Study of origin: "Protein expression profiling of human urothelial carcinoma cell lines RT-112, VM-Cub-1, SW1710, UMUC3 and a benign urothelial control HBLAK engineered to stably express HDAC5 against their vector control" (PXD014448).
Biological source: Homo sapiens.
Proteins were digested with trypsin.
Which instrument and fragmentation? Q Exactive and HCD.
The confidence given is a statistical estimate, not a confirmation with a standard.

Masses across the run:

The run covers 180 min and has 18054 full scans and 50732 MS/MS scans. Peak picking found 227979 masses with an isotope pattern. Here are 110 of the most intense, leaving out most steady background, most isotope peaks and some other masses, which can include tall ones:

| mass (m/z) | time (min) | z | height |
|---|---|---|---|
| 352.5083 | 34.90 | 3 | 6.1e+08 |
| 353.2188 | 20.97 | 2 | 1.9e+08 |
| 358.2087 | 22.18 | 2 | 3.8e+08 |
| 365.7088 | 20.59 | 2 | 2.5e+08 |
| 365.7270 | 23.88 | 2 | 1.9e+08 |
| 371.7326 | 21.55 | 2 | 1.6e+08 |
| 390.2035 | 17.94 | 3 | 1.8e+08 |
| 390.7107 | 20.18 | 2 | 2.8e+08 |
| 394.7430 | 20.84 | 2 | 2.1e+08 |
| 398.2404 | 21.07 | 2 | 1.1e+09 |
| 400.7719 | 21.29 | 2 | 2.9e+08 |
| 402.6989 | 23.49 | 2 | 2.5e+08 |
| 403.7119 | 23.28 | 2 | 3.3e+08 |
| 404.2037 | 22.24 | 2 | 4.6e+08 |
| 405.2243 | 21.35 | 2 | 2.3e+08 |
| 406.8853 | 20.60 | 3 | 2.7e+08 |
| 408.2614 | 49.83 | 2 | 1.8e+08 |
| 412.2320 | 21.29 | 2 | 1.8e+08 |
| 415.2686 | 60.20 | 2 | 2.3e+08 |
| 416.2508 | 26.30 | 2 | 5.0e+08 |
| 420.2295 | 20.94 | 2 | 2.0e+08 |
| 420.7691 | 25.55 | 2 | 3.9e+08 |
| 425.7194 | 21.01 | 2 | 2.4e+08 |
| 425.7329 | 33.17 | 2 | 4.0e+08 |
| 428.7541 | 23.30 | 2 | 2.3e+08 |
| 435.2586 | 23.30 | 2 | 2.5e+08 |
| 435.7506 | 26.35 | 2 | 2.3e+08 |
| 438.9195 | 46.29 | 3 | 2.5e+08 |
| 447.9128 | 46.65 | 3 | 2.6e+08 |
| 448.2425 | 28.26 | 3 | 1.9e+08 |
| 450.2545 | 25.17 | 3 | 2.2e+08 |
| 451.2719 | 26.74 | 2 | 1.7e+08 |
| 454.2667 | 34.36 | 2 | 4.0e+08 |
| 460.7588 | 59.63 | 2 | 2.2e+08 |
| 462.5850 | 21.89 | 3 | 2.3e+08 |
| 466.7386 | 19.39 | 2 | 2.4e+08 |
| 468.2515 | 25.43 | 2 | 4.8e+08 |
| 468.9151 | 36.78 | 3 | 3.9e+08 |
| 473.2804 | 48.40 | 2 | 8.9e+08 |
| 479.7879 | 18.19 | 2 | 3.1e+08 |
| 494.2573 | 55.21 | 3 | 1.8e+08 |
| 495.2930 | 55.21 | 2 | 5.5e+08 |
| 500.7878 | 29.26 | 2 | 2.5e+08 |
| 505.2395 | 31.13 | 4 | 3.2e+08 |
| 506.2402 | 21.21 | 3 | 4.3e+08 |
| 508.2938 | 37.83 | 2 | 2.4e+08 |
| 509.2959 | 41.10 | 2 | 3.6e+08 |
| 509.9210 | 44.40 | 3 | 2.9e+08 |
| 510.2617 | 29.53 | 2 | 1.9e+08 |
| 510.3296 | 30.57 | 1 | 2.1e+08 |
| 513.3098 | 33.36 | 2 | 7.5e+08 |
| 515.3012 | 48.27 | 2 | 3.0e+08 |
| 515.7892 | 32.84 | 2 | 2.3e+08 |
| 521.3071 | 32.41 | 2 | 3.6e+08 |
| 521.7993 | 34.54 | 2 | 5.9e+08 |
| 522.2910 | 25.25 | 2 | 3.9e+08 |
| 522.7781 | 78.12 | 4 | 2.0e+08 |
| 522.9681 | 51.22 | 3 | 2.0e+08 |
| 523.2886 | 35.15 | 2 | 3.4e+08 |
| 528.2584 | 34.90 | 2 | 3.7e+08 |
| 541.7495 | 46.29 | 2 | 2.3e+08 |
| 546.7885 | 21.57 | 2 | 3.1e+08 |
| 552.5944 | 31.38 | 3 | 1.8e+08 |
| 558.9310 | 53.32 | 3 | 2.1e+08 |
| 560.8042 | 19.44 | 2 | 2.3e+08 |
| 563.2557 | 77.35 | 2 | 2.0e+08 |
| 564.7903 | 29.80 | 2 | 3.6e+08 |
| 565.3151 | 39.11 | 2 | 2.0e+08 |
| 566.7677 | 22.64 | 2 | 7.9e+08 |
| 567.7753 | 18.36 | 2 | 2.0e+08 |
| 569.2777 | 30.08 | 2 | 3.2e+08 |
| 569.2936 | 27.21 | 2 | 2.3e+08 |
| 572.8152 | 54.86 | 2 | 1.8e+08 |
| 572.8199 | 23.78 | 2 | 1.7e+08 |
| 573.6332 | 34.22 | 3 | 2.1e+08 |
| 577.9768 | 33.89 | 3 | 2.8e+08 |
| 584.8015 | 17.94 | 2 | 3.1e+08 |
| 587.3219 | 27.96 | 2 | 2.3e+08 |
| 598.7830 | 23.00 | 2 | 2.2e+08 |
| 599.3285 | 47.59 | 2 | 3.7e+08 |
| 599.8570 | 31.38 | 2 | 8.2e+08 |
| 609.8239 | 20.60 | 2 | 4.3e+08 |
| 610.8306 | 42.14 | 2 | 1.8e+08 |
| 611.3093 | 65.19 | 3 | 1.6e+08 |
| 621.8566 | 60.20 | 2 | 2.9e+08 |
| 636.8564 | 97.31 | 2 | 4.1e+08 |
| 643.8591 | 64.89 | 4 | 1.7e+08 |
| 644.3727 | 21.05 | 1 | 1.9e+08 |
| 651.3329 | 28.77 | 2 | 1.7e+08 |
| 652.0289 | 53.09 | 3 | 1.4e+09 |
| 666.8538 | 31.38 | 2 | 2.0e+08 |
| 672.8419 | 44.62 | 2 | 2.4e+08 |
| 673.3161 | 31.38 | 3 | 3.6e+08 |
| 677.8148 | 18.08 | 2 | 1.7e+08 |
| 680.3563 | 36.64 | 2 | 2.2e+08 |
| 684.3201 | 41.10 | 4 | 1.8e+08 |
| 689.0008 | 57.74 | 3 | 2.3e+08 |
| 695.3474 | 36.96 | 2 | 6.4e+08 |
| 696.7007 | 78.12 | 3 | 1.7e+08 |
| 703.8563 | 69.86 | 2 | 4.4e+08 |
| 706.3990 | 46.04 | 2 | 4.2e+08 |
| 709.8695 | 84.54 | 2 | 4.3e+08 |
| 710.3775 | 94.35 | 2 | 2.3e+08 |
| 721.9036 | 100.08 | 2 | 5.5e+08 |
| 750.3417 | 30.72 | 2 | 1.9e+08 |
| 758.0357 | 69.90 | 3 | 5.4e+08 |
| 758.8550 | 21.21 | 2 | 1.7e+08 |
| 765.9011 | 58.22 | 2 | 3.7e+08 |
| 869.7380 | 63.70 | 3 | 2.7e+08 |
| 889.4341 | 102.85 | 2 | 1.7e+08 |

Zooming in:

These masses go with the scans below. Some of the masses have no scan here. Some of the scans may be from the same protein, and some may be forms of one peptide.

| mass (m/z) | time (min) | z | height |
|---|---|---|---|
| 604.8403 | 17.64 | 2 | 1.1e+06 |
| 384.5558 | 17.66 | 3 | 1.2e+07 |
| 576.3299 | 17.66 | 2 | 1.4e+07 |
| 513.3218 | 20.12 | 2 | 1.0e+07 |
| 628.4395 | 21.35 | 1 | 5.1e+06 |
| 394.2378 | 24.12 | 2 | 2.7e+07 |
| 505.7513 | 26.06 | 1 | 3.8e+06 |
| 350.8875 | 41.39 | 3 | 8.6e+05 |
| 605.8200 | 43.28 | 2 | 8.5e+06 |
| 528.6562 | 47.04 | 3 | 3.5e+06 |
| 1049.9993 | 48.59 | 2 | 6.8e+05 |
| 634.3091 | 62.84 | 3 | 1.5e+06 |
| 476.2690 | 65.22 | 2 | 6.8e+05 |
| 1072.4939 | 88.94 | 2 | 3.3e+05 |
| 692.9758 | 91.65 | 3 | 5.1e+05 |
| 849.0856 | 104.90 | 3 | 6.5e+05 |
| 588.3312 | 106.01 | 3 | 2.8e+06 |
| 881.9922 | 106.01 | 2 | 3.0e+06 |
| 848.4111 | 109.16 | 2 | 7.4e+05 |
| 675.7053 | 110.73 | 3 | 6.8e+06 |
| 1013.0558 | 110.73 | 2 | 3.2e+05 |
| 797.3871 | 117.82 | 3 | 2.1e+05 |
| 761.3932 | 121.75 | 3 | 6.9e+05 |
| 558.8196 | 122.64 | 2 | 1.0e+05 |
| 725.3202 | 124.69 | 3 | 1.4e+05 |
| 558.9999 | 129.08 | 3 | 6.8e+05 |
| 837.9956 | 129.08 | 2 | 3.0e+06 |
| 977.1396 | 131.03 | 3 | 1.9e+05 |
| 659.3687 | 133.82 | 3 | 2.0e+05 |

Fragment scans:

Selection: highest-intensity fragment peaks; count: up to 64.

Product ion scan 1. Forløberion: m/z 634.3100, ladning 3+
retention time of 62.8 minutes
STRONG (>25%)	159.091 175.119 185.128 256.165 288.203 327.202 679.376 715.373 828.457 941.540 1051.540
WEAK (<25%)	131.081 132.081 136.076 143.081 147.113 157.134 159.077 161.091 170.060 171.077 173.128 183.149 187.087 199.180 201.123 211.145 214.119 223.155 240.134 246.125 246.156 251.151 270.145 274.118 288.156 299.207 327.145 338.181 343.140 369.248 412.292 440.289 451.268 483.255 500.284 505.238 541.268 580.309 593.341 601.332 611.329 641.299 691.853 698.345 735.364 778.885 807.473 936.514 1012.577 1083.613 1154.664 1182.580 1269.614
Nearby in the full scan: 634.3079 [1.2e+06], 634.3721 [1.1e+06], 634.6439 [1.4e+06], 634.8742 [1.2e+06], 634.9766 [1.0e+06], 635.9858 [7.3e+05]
Peak annotations: y1 175.12 | y2 338.18 | y3 451.27 | y4 580.31 | y5 679.38 | y6 807.47 | y7 936.51 | y8 1051.54 | y9 1182.58 | y10 1269.61 | y11(2+) 691.85 | y12(2+) 735.36 | y13(2+) 778.89 | b2 159.08 | b3-H2O 327.15 | a2 131.08 | internal SSL-H2O 270.15 | internal SSL 288.16 | Imm-Y 136.08 | Imm-W 159.09
Assignment: ASWSSLSMDEKVELYR
Estimated confidence: very strong, 99%
Protein: Cytochrome c oxidase subunit 4 isoform 1, mitochondrial (COX4I1, P13073)

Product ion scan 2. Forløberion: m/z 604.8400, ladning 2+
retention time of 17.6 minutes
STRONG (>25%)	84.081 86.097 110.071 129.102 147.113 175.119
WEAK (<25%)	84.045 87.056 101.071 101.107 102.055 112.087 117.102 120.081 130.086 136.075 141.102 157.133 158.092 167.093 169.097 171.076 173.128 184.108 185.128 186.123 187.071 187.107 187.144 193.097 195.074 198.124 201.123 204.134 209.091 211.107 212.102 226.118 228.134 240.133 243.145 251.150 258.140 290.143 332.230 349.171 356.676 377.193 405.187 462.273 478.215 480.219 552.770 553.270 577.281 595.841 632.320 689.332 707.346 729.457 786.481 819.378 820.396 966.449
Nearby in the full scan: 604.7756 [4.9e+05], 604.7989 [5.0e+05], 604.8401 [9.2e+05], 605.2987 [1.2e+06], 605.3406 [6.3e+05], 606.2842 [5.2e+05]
Peak annotations: y1 147.11 | y2 332.23 | y6 729.46 | y7 786.48 | y8(2+) 462.27 | b2 187.07 | b5 480.22 | y1-H2O 129.10 | y1-NH3 130.09 | b4-H2O 405.19 | a1 102.06 | internal GGL 228.13 | Imm-E-H2O 84.05 | Imm-K-NH3 84.08 | Imm-L/I 86.10 | Imm-N 87.06 | Imm-K 101.11 | Imm-H 110.07
Assignment: EGVHGGLINK(+57.02)K
Estimated confidence: moderate, 65%
Other contenders: EGVH(+57.02)GGLINKK, very weak, 5%
Same sequence; the site is what is uncertain.
Protein: Profilin-1 (PFN1, P07737), if the peptide is right

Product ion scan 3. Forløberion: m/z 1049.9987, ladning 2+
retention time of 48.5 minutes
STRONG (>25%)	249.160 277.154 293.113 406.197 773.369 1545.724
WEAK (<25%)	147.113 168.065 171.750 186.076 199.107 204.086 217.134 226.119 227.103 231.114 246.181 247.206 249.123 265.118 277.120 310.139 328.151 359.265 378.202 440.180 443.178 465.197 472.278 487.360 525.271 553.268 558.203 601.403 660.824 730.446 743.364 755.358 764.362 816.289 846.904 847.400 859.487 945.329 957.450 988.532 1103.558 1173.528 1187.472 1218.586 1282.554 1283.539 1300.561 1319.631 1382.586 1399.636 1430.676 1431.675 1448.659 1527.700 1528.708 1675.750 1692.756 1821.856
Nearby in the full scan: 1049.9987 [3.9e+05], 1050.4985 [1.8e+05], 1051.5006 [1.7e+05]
Peak annotations: nothing assigned
Assignment: not identified
A peptide near this m/z would explain some peaks: IYEFPETDDEEENKLVK [z=2] - y1 147.11 | y2 246.18 | b2 277.15 | y3 359.27 | b3 406.20 | y4 487.36 | b4 553.27 | y5 601.40 | y6 730.45 | y7 859.49 | y8 988.53 | y9 1103.56 | y10 1218.59 | y11 1319.63 | y13 1545.72

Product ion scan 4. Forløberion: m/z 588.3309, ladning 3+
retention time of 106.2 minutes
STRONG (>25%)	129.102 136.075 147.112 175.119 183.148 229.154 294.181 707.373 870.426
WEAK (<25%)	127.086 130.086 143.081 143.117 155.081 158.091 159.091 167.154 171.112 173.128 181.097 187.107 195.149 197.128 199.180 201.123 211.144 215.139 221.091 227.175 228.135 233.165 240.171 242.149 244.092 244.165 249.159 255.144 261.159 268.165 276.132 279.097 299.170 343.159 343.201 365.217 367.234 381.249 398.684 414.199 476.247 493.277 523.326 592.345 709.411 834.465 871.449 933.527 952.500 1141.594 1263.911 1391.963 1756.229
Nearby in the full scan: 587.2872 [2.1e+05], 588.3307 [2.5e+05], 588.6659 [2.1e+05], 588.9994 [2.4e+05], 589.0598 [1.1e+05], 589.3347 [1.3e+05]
Peak annotations: y1 147.11 | y2 294.18 | y3 365.22 | y4 493.28 | y5 592.35 | y6 707.37 | y7 870.43 | y10 1141.59 | b2 143.08 | b6 523.33 | y1-H2O 129.10 | y1-NH3 130.09 | y4-NH3 476.25 | internal ALG 242.15 | internal LGP 268.17 | internal VQA 299.17 | internal DVQ 343.16 | internal GPLV 367.23 | internal LGPL 381.25 | internal DVQA 414.20 | Imm-Y 136.08
Assignment: AALGPLVTGLYDVQAFK
Estimated confidence: very strong, 99%
Protein: Uridine 5'-monophosphate synthase (UMPS, P11172)

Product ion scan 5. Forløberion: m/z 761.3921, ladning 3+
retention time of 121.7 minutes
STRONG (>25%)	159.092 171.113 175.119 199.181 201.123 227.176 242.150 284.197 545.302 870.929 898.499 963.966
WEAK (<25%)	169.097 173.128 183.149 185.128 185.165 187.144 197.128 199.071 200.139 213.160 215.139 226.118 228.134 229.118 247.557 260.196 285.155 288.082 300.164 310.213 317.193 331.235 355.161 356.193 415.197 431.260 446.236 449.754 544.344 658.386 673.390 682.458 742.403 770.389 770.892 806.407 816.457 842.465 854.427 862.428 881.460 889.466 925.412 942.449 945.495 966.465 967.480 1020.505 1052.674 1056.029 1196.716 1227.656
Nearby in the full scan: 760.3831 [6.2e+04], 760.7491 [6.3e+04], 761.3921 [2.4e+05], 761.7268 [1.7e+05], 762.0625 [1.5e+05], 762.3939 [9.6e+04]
Peak annotations: y2 260.20 | y4 431.26 | y5 544.34 | y6 673.39 | y8 898.50 | y8(2+) 449.75 | y11 1227.66 | b2 229.12 | b3 415.20 | b8-NH3 925.41 | a2 201.12 | internal IGN 285.16 | internal PQE 355.16 | internal NQL 356.19 | Imm-W 159.09
Assignment: DLWLDGNQLSELPQEIGNLK
Estimated confidence: strong, 90%
Protein: Leucine-rich repeat-containing protein 1 (LRRC1, Q9BTT6)
Likely also present: GLALWEAYREFESAIVEAAR [z=3] - b2 171.11 | y1 175.12 | b3 242.15 | y3 317.19 | y4 446.24 | y5 545.30 | y6 658.39 | y8 816.46 | y9 945.50

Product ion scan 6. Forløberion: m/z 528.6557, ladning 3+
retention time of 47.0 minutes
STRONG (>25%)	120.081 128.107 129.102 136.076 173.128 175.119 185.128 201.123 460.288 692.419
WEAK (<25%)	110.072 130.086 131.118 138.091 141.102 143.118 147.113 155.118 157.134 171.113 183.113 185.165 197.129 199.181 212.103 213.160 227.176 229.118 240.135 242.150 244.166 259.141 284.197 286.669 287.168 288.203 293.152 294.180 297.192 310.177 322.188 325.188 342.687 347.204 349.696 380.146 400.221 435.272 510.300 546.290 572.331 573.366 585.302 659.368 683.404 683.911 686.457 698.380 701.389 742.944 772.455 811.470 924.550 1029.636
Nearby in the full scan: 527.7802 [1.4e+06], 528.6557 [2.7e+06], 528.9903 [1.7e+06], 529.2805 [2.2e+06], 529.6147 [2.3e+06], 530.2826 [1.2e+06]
Peak annotations: y1 175.12 | y3 347.20 | y4 460.29 | y6 686.46 | y9 1029.64 | y12(2+) 692.42 | y13(2+) 742.94 | b2 201.12 | y2-NH3 259.14 | y12-NH3(2+) 683.91 | b2-H2O 183.11 | a2 173.13 | internal II-CO 199.18 | internal II 227.18 | internal PTRTE 585.30 | internal PTRTEI 698.38
Assignment: VTPTRTEIIILATR
Estimated confidence: very strong, 99%
Protein: Small ribosomal subunit protein uS3 (RPS3, P23396)
Likely also present: ALVLIGNVEK [z=2] - y1 147.11 | b2 185.13 | b3 284.20 | y5 546.29 | y6 659.37 | y7 772.46

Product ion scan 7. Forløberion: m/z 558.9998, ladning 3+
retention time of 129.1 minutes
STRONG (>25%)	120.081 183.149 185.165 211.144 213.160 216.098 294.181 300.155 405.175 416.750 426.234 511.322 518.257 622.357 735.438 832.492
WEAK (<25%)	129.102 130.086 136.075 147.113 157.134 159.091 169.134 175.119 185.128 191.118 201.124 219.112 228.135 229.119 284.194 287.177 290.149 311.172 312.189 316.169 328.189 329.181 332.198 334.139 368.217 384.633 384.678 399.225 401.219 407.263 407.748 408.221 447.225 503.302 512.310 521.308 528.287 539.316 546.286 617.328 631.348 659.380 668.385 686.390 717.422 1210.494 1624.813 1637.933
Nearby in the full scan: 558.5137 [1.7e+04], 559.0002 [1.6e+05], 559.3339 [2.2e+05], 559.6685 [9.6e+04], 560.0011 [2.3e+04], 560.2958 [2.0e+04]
Peak annotations: y1 147.11 | y2 294.18 | y3 407.26 | y4 521.31 | y5 622.36 | y6 735.44 | y7 832.49 | y7(2+) 416.75 | b2 213.16 | b5 512.31 | b6 659.38 | y1-H2O 129.10 | y1-NH3 130.09 | y6-H2O 717.42 | y7-H2O(2+) 407.75 | a2 185.17 | internal AL-CO 157.13 | internal LP-CO 183.15 | internal AL 185.13 | internal AF-CO 191.12 | internal LD-CO 201.12 | internal LP 211.14 | internal TN 216.10 | internal AF 219.11 | internal NL 228.14 | internal LD 229.12 | internal AFA 290.15 | internal LDA 300.16 | internal LTN-H2O 311.17 | internal PLT 312.19 | internal VLD 328.19 | internal LTN 329.18 | internal FAL 332.20 | internal DAF 334.14 | internal VLDA 399.23 | internal DAFA 405.18 | internal PLTN 426.23 | internal LDAF 447.23 | internal PLTNL 539.32 | internal PLTNLF 686.39 | Imm-F 120.08
Assignment: LVLDAFALPLTNLFK
Estimated confidence: very strong, 99%
Protein: Exportin-2 (CSE1L, P55060)

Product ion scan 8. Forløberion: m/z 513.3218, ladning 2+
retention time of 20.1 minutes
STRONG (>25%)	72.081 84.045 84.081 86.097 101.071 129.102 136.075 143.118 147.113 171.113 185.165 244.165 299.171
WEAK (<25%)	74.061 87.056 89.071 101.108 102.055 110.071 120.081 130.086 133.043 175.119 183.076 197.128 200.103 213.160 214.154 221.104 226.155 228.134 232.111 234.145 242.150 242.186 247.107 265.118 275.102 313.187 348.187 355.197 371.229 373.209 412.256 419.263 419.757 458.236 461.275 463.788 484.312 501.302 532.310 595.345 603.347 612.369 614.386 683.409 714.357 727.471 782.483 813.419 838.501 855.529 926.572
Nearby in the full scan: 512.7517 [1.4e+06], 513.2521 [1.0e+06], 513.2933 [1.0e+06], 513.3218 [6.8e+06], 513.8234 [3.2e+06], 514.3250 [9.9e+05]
Peak annotations: y1 147.11 | y2 244.17 | y3 373.21 | y4 501.30 | y5 614.39 | y6 727.47 | y7 855.53 | y8 926.57 | y8(2+) 463.79 | b2 171.11 | b3 299.17 | b4 412.26 | b7 782.48 | y1-H2O 129.10 | y1-NH3 130.09 | y2-H2O 226.16 | y3-H2O 355.20 | y4-H2O(2+) 242.15 | y7-NH3 838.50 | y7-H2O(2+) 419.26 | y7-NH3(2+) 419.76 | a2 143.12 | internal AQ 200.10 | internal LK 242.19 | internal AQI 313.19 | internal LKE 371.23 | internal ILKE 484.31 | Imm-V 72.08 | Imm-E-H2O 84.05 | Imm-K-NH3 84.08 | Imm-L/I 86.10 | Imm-Q 101.07 | Imm-K 101.11 | Imm-E 102.06
Assignment: VAQILKEPK
Estimated confidence: very strong, 99%
Protein: ATP synthase peripheral stalk subunit OSCP, mitochondrial (ATP5PO, P48047)
Likely also present: EYEAALNSK [z=2] - y2 234.15 | y3 348.19 | y4 461.28 | y5 532.31 | y6 603.35

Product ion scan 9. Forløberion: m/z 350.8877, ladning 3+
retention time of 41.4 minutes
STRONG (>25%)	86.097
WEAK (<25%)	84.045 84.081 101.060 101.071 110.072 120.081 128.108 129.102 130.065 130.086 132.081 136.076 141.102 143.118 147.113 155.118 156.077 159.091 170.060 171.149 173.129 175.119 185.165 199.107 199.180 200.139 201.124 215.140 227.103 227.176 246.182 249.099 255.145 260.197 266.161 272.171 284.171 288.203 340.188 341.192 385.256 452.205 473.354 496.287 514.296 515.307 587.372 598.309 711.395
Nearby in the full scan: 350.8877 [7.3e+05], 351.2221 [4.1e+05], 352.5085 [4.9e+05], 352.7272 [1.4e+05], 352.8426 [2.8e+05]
Peak annotations: y1 147.11 | y2 284.17 | y4 598.31 | y5 711.40 | b2 227.18 | y1-H2O 129.10 | y1-NH3 130.09 | y2-H2O 266.16 | a2 199.18 | internal WQH 452.21 | Imm-Q-NH3 84.05 | Imm-K-NH3 84.08 | Imm-L/I 86.10 | Imm-Q 101.07 | Imm-H 110.07 | Imm-W 159.09
Assignment: LLLIWQHK
Estimated confidence: very strong, 99%
Protein: E3 ubiquitin-protein ligase UBR4 (UBR4, Q5T4S7)

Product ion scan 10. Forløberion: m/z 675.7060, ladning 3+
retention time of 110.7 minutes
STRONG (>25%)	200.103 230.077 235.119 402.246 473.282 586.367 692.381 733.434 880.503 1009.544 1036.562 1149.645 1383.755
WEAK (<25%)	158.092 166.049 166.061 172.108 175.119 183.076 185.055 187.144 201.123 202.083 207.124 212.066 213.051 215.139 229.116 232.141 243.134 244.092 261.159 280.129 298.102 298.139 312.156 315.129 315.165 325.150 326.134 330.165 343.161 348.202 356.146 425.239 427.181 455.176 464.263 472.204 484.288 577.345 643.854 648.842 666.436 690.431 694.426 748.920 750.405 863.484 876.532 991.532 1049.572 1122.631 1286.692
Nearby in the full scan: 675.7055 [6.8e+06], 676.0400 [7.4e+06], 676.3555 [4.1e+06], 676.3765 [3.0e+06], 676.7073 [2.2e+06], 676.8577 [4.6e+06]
Peak annotations: y1 175.12 | y4 464.26 | y5 577.35 | y6 690.43 | y8 876.53 | y9 1036.56 | y10 1149.65 | y11 1286.69 | y11(2+) 643.85 | y12 1383.76 | y12(2+) 692.38 | y13(2+) 748.92 | b2 200.10 | b3 315.13 | y1-NH3 158.09 | b2-NH3 183.08 | b3-NH3 298.10 | a2 172.11 | internal DIT-H2O 312.16 | internal DIT 330.17 | internal LPH 348.20
Assignment: AQDITLPHLC(+57.02)SVLLAFAR
Estimated confidence: very strong, 99%
Protein: FAST kinase domain-containing protein 4 (TBRG4, Q969Z0)
Likely also present: DNLEFFLAGIGR [z=2] - b2 230.08 | y2 232.14 | b3 343.16 | y4 402.25 | b4 472.20 | y5 473.28 | y6 586.37 | y7 733.43 | y8 880.50 | y9 1009.54 | y10 1122.63

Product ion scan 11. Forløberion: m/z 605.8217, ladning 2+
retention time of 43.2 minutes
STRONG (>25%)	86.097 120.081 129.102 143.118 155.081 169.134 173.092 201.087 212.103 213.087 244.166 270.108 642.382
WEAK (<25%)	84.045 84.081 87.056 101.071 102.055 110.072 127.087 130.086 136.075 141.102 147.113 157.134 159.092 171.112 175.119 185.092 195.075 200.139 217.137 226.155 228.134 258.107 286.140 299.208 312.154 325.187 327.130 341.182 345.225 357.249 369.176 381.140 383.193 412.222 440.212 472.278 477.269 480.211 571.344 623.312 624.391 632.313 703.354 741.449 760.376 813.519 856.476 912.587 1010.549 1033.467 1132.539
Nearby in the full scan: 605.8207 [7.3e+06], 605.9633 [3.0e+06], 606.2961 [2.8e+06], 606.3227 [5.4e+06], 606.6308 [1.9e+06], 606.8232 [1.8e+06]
Peak annotations: y1 147.11 | y2 244.17 | y3 357.25 | y4 472.28 | y5 571.34 | y6 642.38 | y7 741.45 | y8 856.48 | y9(2+) 477.27 | y10 1010.55 | b2 201.09 | b3 258.11 | y1-H2O 129.10 | y1-NH3 130.09 | y2-H2O 226.16 | a2 173.09 | internal GPD 270.11 | internal DVA 286.14 | internal PDV 312.15 | internal GPDV 369.18 | internal PDVA 383.19 | Imm-E-H2O 84.05 | Imm-K-NH3 84.08 | Imm-L/I 86.10 | Imm-E 102.06
Assignment: AEGPDVAVDLPK
Estimated confidence: very strong, 99%
Protein: Neuroblast differentiation-associated protein AHNAK (AHNAK, Q09666)
Likely also present: IMDPNIVGSEHYDVAR [z=3] - y1 175.12 | y3 345.23 | y5 623.31 | y6 760.38 | y9 1033.47 | y10 1132.54

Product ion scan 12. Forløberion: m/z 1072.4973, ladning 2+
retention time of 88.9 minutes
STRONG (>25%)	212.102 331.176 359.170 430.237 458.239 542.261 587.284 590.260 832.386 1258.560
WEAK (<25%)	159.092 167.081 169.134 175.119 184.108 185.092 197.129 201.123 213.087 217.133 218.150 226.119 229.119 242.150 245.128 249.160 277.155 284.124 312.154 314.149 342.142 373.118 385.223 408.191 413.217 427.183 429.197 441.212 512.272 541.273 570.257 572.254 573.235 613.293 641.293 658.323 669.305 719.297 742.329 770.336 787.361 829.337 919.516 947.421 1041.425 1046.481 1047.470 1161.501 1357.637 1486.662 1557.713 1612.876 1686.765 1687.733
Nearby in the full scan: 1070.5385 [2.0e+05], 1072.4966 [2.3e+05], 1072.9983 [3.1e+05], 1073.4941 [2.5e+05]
Peak annotations: y2 218.15 | y4 430.24 | y5 590.26 | y6 719.30 | y7 832.39 | y8 947.42 | y9 1046.48 | y10 1161.50 | y11 1258.56 | y12 1357.64 | y13 1486.66 | y14 1557.71 | y15 1686.77 | b2 212.10 | b3 359.17 | b4 458.24 | b5 587.28 | b6 658.32 | b7 787.36 | y2-NH3 201.12 | y5-H2O 572.25 | y5-NH3 573.24 | a2 184.11 | a3 331.18 | internal VP-CO 169.13 | internal PD-CO 185.09 | internal VP 197.13 | internal PD 213.09 | internal PF-CO 217.13 | internal VE 229.12 | internal PF 245.13 | internal PDA 284.12 | internal VPD 312.15 | internal C(+57.02)PD 373.12 | internal PDVD 427.18 | internal VEAE 429.20 | internal PDVDLE 669.31
Assignment: (+57.02)-GPFVEAEVPDVDLEC(+57.02)PDAK
Estimated confidence: moderate, 65%
Protein: Neuroblast differentiation-associated protein AHNAK (AHNAK, Q09666), if the peptide is right

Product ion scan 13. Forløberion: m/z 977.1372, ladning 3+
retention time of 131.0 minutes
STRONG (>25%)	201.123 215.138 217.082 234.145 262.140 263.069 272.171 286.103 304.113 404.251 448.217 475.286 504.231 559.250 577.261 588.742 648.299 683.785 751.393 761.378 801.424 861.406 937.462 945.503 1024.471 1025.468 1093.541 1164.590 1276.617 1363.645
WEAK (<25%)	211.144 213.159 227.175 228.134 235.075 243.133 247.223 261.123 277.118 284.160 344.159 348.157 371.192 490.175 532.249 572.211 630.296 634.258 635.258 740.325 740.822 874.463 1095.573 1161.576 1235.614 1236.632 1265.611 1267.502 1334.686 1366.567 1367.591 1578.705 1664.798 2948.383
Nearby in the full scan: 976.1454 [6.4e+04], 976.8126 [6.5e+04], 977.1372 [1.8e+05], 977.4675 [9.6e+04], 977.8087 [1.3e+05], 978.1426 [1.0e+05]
Peak annotations: y2 262.14 | y3 448.22 | y4 577.26 | y5 648.30 | y6 761.38 | y7 874.46 | y8 945.50 | y10 1161.58 | y11 1276.62 | y12 1363.65 | y15 1664.80 | b2 217.08 | b3 304.11 | b5 504.23 | b11 1265.61 | y4-H2O 559.25 | y5-H2O 630.30 | b3-H2O 286.10 | internal SL 201.12 | internal TI 215.14 | internal LL 227.18 | internal PY 261.12 | internal SPY 348.16
Assignment: SESLSPYTTWLSTISDTDALLAEWDK
Estimated confidence: very strong, 99%
Protein: von Willebrand factor A domain-containing protein 8 (VWA8, A3KMH1)

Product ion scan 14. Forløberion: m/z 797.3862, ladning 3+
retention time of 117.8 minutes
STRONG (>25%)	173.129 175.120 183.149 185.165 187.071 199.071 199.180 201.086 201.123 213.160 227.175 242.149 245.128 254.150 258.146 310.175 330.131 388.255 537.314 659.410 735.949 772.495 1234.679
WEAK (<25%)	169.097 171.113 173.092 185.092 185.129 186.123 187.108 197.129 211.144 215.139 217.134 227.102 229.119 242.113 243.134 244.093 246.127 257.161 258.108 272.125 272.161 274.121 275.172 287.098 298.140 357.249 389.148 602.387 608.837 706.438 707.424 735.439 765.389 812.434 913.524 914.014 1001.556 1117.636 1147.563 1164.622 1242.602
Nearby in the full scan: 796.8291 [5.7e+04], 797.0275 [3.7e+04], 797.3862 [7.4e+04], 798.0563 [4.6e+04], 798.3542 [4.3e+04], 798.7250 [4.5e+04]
Peak annotations: y2 275.17 | y3 388.26 | y5 602.39 | y6 659.41 | y7 772.50 | b2 187.07 | b3 258.11 | y2-H2O 257.16 | y2-NH3 258.15
Assignment: GEAEAEAEEWEAESVLGTLLQK as its M+1 isotope
Estimated confidence: strong, 90%
Protein: Dual specificity protein phosphatase 9 (DUSP9, Q99956)

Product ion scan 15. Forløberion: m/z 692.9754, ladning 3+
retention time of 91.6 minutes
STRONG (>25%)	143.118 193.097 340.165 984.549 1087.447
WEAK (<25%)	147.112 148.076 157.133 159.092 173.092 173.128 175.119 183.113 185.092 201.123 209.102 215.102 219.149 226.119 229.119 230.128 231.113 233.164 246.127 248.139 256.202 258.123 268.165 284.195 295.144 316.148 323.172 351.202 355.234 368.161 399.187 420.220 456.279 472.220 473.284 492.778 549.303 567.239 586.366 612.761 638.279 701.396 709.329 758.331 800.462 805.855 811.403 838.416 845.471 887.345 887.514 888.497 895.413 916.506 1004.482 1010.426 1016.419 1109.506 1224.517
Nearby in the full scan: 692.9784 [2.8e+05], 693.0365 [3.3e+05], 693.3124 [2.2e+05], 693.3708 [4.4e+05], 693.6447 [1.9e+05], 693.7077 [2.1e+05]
Peak annotations: y1 175.12 | y3(2+) 226.12 | y5 758.33 | y7 1016.42 | y8 1087.45 | y9 1224.52 | y9(2+) 612.76 | y13(2+) 805.86 | b3 368.16 | a2 193.10 | a3 340.17 | internal SID 316.15
Assignment: GYFVSIDAHAEEC(+57.02)FFER
Estimated confidence: very strong, 99%
Protein: Transmembrane emp24 domain-containing protein 2 (TMED2, Q15363)

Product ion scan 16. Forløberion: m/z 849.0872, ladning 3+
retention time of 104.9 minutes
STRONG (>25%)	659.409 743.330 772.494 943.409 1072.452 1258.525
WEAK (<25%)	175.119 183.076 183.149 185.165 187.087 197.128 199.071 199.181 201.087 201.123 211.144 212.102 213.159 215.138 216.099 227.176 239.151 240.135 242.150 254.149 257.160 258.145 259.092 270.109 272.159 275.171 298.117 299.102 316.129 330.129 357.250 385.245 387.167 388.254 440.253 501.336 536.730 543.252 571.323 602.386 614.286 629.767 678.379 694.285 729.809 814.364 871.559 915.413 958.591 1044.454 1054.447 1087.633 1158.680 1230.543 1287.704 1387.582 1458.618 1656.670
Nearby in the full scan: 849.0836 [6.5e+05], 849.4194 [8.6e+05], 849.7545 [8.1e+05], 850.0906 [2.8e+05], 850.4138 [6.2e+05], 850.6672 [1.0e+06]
Peak annotations: y2 275.17 | y3 388.25 | y4 501.34 | y5 602.39 | y6 659.41 | y7 772.49 | y8 871.56 | y9 958.59 | y10 1087.63 | y11 1158.68 | y12 1287.70 | b5 543.25 | b6 614.29 | b7 743.33 | b8 814.36 | b9 943.41 | b10 1072.45 | b10(2+) 536.73 | b11 1258.53 | b11(2+) 629.77 | b12 1387.58 | b12(2+) 694.29 | b13 1458.62 | b13(2+) 729.81 | y2-H2O 257.16 | y2-NH3 258.15 | y11-NH3(2+) 571.32 | b10-H2O 1054.45 | b15-H2O 1656.67 | a9 915.41 | a10 1044.45 | a11 1230.54 | internal EA-H2O 183.08 | internal VL-CO 185.17 | internal TL-H2O 197.13 | internal LL-CO 199.18 | internal EA 201.09 | internal VL 213.16 | internal TL 215.14 | internal LL 227.18 | internal LQ 242.15 | internal LGT-H2O 254.15 | internal EE 259.09 | internal LGT 272.16 | internal EW-H2O 298.12 | internal EW 316.13 | internal EAE 330.13 | internal LGTL 385.25 | internal WEA 387.17
Assignment: RGEAEAEAEEWEAESVLGTLLQK
Estimated confidence: very strong, 99%
Protein: Dual specificity protein phosphatase 9 (DUSP9, Q99956)

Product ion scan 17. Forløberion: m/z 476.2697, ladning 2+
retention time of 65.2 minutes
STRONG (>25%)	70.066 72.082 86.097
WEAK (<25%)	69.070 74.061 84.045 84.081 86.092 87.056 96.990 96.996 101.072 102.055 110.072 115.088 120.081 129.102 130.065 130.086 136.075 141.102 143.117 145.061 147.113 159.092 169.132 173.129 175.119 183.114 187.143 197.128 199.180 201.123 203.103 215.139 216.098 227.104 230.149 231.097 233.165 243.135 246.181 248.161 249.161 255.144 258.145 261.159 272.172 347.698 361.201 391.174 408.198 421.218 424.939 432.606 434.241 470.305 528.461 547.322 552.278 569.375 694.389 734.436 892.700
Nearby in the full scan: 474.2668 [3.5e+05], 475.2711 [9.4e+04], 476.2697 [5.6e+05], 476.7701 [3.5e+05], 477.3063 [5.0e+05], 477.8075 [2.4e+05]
Peak annotations: y1 147.11 | y2 248.16 | y3 434.24 | y4 547.32 | y5 694.39 | y5(2+) 347.70 | b2 145.06 | b3 258.15 | y1-H2O 129.10 | y1-NH3 130.09 | a3 230.15 | internal IF-CO 233.17 | internal IF 261.16 | Imm-T 74.06 | Imm-K-NH3 84.08 | Imm-L/I 86.10 | Imm-F 120.08 | Imm-W 159.09
Assignment: SGIFLWTK
Estimated confidence: very strong, 99%
Protein: DENN domain-containing protein 4C (DENND4C, Q5VZ89)

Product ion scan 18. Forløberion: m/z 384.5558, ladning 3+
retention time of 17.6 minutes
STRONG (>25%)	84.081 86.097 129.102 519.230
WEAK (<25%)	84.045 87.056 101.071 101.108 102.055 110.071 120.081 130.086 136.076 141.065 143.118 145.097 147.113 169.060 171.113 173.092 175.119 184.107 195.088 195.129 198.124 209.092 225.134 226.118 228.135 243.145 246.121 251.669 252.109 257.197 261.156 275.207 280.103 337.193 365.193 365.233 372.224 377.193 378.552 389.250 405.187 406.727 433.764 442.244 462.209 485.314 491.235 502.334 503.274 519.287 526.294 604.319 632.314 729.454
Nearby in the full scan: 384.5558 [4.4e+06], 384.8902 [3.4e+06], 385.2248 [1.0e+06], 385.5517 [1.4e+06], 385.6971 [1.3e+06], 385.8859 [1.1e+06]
Peak annotations: y1 147.11 | y2 275.21 | y3 389.25 | y3(2+) 195.13 | y4 502.33 | y4(2+) 251.67 | y7 729.45 | y7(2+) 365.23 | y8(2+) 433.76 | b10(2+) 503.27 | y1-H2O 129.10 | y1-NH3 130.09 | y2-H2O 257.20 | y3-NH3 372.22 | b2-H2O 169.06 | b4-H2O 405.19 | b5-H2O 462.21 | b6-H2O 519.23 | b7-H2O 632.31 | a1 102.06 | precursor-H2O(3+) 378.55 | internal GL-CO 143.12 | internal GL 171.11 | internal HG 195.09 | internal IN 228.14 | internal NK 243.15 | internal HGG 252.11 | internal HGGL 365.19 | Imm-E-H2O 84.05 | Imm-K-NH3 84.08 | Imm-L/I 86.10 | Imm-N 87.06 | Imm-K 101.11 | Imm-H 110.07
Assignment: EGVHGGLINKK
Estimated confidence: very strong, 99%
Protein: Profilin-1 (PFN1, P07737)

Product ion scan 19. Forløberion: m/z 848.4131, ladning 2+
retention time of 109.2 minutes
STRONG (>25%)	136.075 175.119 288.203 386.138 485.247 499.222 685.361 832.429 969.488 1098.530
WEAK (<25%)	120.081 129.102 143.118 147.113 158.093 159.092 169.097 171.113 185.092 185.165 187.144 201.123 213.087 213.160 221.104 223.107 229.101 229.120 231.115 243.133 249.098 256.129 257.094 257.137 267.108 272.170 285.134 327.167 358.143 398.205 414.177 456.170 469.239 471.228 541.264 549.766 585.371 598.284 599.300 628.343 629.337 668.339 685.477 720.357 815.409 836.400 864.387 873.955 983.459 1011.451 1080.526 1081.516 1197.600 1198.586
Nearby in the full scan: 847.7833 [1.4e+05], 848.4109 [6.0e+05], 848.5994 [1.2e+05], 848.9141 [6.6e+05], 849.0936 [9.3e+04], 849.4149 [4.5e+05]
Peak annotations: y1 175.12 | y2 288.20 | y5 628.34 | y6 685.36 | y7 832.43 | y8 969.49 | y8(2+) 485.25 | y9 1098.53 | y9(2+) 549.77 | y10 1197.60 | y10(2+) 599.30 | y12(2+) 720.36 | b2 257.09 | b3 386.14 | b4 499.22 | b5 598.28 | b7 864.39 | b8 1011.45 | y1-NH3 158.09 | y6-NH3 668.34 | y7-NH3 815.41 | y9-H2O 1080.53 | y9-NH3 1081.52 | a2 229.10 | a3 358.14 | a4 471.23 | a7 836.40 | a8 983.46 | internal LV-CO 185.17 | internal VE-CO 201.12 | internal LV 213.16 | internal VE 229.12 | internal LE 243.13 | internal EH-H2O 249.10 | internal HF-CO 257.14 | internal EH 267.11 | internal HF 285.13 | internal EHF 414.18 | Imm-F 120.08
Assignment: C(+39.99)LELVEHFGPNELR
Estimated confidence: moderate, 75%
Protein: FAST kinase domain-containing protein 4 (TBRG4, Q969Z0), if the peptide is right

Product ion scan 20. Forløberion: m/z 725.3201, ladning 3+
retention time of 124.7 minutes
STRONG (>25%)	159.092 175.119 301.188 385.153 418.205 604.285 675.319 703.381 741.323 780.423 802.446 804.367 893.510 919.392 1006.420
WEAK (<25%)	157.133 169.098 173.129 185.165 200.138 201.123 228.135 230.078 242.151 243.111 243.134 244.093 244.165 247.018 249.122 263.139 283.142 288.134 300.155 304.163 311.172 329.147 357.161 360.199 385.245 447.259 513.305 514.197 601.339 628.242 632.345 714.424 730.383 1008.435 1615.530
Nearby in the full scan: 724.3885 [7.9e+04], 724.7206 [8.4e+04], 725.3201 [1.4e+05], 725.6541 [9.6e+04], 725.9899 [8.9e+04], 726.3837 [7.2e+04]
Peak annotations: y1 175.12 | y2 304.16 | y3 418.21 | y4 604.29 | y5 675.32 | y6 804.37 | y7 919.39 | y8 1006.42 | b4 385.15 | b5 514.20 | b6 628.24 | b7 741.32 | a4 357.16 | internal NL-CO 200.14 | internal NL 228.14 | internal ND 230.08 | internal GAL 242.15 | internal LE 243.13 | internal EN 244.09 | internal VND 329.15 | Imm-W 159.09
Assignment: C(+39.99)GALENLVNDVSDEAWNER
Estimated confidence: moderate, 70%
Protein: Leucine-rich repeat-containing protein 1 (LRRC1, Q9BTT6), if the peptide is right

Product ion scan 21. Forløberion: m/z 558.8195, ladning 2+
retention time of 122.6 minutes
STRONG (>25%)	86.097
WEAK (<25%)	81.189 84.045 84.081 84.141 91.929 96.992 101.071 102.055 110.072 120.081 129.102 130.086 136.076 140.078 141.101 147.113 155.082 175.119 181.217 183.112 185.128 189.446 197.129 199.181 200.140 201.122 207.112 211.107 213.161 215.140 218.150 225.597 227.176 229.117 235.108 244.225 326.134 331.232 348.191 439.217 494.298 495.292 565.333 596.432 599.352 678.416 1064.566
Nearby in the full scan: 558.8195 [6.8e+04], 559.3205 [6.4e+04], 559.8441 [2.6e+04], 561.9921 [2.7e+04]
Peak annotations: y1 147.11 | y2 218.15 | y3 331.23 | y4 494.30 | y5 565.33 | y6 678.42 | b2 211.11 | b3 326.13 | b4 439.22 | y1-H2O 129.10 | y1-NH3 130.09 | y2-H2O 200.14 | y2-NH3 201.12 | a1 84.05 | a2 183.11 | internal LA 185.13 | internal LL-CO 199.18 | internal AY-CO 207.11 | internal LL 227.18 | internal DL 229.12 | internal AY 235.11 | internal LAY 348.19 | Imm-K-NH3 84.08 | Imm-L/I 86.10 | Imm-Q 101.07 | Imm-Y 136.08
Assignment: (-17.03)-QVDLLAYIAK
Estimated confidence: very strong, 99%
Protein: Ubiquitin-conjugating enzyme E2 variant 3 (UEVLD, Q8IX04)

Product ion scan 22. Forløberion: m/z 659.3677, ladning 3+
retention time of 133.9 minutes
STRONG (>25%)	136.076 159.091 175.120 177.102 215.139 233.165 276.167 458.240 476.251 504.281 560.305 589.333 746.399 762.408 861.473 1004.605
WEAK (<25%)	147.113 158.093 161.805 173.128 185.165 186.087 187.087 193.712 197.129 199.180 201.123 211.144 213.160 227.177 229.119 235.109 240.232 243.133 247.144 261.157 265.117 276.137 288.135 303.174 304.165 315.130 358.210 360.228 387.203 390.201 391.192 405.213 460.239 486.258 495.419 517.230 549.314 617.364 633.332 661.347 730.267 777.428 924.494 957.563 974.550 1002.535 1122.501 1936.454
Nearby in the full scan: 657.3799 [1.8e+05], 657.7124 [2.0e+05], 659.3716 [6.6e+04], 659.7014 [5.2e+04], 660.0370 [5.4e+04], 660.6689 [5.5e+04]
Peak annotations: y1 147.11 | y5 560.31 | y6 661.35 | y7 762.41 | y8 861.47 | y9 974.55 | b2 304.17 | b3 405.21 | b4 476.25 | b5 589.33 | b8 1002.54 | y4-NH3 486.26 | y14-H2O(2+) 777.43 | b3-H2O 387.20 | b4-H2O 458.24 | a1 177.10 | a2 276.17 | internal GQ-CO 158.09 | internal VT-CO 173.13 | internal LV-CO 185.17 | internal GQ 186.09 | internal LL-CO 199.18 | internal VT 201.12 | internal LV 213.16 | internal LL 227.18 | internal EV 229.12 | internal GQE 315.13 | Imm-W 159.09
Assignment: (+57.02)-FVTAIWNLLVTTGQEVK
Estimated confidence: moderate, 75%
Protein: Exportin-2 (CSE1L, P55060), if the peptide is right

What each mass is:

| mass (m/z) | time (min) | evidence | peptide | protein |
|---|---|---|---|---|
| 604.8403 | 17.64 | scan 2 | EGVHGGLINK(+57.02)K (uncertain) | PFN1, if the peptide is right |
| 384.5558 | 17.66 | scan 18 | EGVHGGLINKK | PFN1 |
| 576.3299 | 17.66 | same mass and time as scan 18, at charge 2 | EGVHGGLINKK | PFN1 |
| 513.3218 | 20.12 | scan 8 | VAQILKEPK | ATP5PO |
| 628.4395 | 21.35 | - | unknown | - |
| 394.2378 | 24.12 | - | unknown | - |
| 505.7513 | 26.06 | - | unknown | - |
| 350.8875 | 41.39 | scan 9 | LLLIWQHK | UBR4 |
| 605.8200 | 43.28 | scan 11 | AEGPDVAVDLPK | AHNAK |
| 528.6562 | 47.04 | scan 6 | VTPTRTEIIILATR | RPS3 |
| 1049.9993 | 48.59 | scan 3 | unknown | - |
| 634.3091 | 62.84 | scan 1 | ASWSSLSMDEKVELYR | COX4I1 |
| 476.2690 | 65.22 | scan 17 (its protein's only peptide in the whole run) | SGIFLWTK | DENND4C (rests on one peptide) |
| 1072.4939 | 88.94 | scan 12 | (+57.02)-GPFVEAEVPDVDLEC(+57.02)PDAK (uncertain) | AHNAK, if the peptide is right |
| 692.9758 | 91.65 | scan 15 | GYFVSIDAHAEEC(+57.02)FFER | TMED2 |
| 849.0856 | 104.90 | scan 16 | RGEAEAEAEEWEAESVLGTLLQK | DUSP9 |
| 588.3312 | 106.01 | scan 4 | AALGPLVTGLYDVQAFK | UMPS |
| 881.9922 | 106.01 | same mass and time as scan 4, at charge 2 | AALGPLVTGLYDVQAFK | UMPS |
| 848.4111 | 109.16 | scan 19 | C(+39.99)LELVEHFGPNELR (uncertain) | TBRG4, if the peptide is right |
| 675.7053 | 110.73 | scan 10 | AQDITLPHLC(+57.02)SVLLAFAR | TBRG4 |
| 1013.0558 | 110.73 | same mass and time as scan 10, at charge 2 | AQDITLPHLC(+57.02)SVLLAFAR | TBRG4 |
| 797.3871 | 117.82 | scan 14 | GEAEAEAEEWEAESVLGTLLQK as its M+1 isotope | DUSP9 |
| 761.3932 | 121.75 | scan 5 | DLWLDGNQLSELPQEIGNLK | LRRC1 |
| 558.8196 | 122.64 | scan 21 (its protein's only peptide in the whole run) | (-17.03)-QVDLLAYIAK | UEVLD (rests on one peptide) |
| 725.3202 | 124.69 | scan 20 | C(+39.99)GALENLVNDVSDEAWNER (uncertain) | LRRC1, if the peptide is right |
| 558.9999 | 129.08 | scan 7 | LVLDAFALPLTNLFK | CSE1L |
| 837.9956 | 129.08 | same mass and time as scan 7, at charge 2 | LVLDAFALPLTNLFK | CSE1L |
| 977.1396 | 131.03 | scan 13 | SESLSPYTTWLSTISDTDALLAEWDK | VWA8 |
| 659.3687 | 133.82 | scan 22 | (+57.02)-FVTAIWNLLVTTGQEVK (uncertain) | CSE1L, if the peptide is right |

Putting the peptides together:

- Scans 14 and 16: 2 peptides of Dual specificity protein phosphatase 9 (DUSP9, Q99956). These scans cover residues 90-112 of its 384 residues.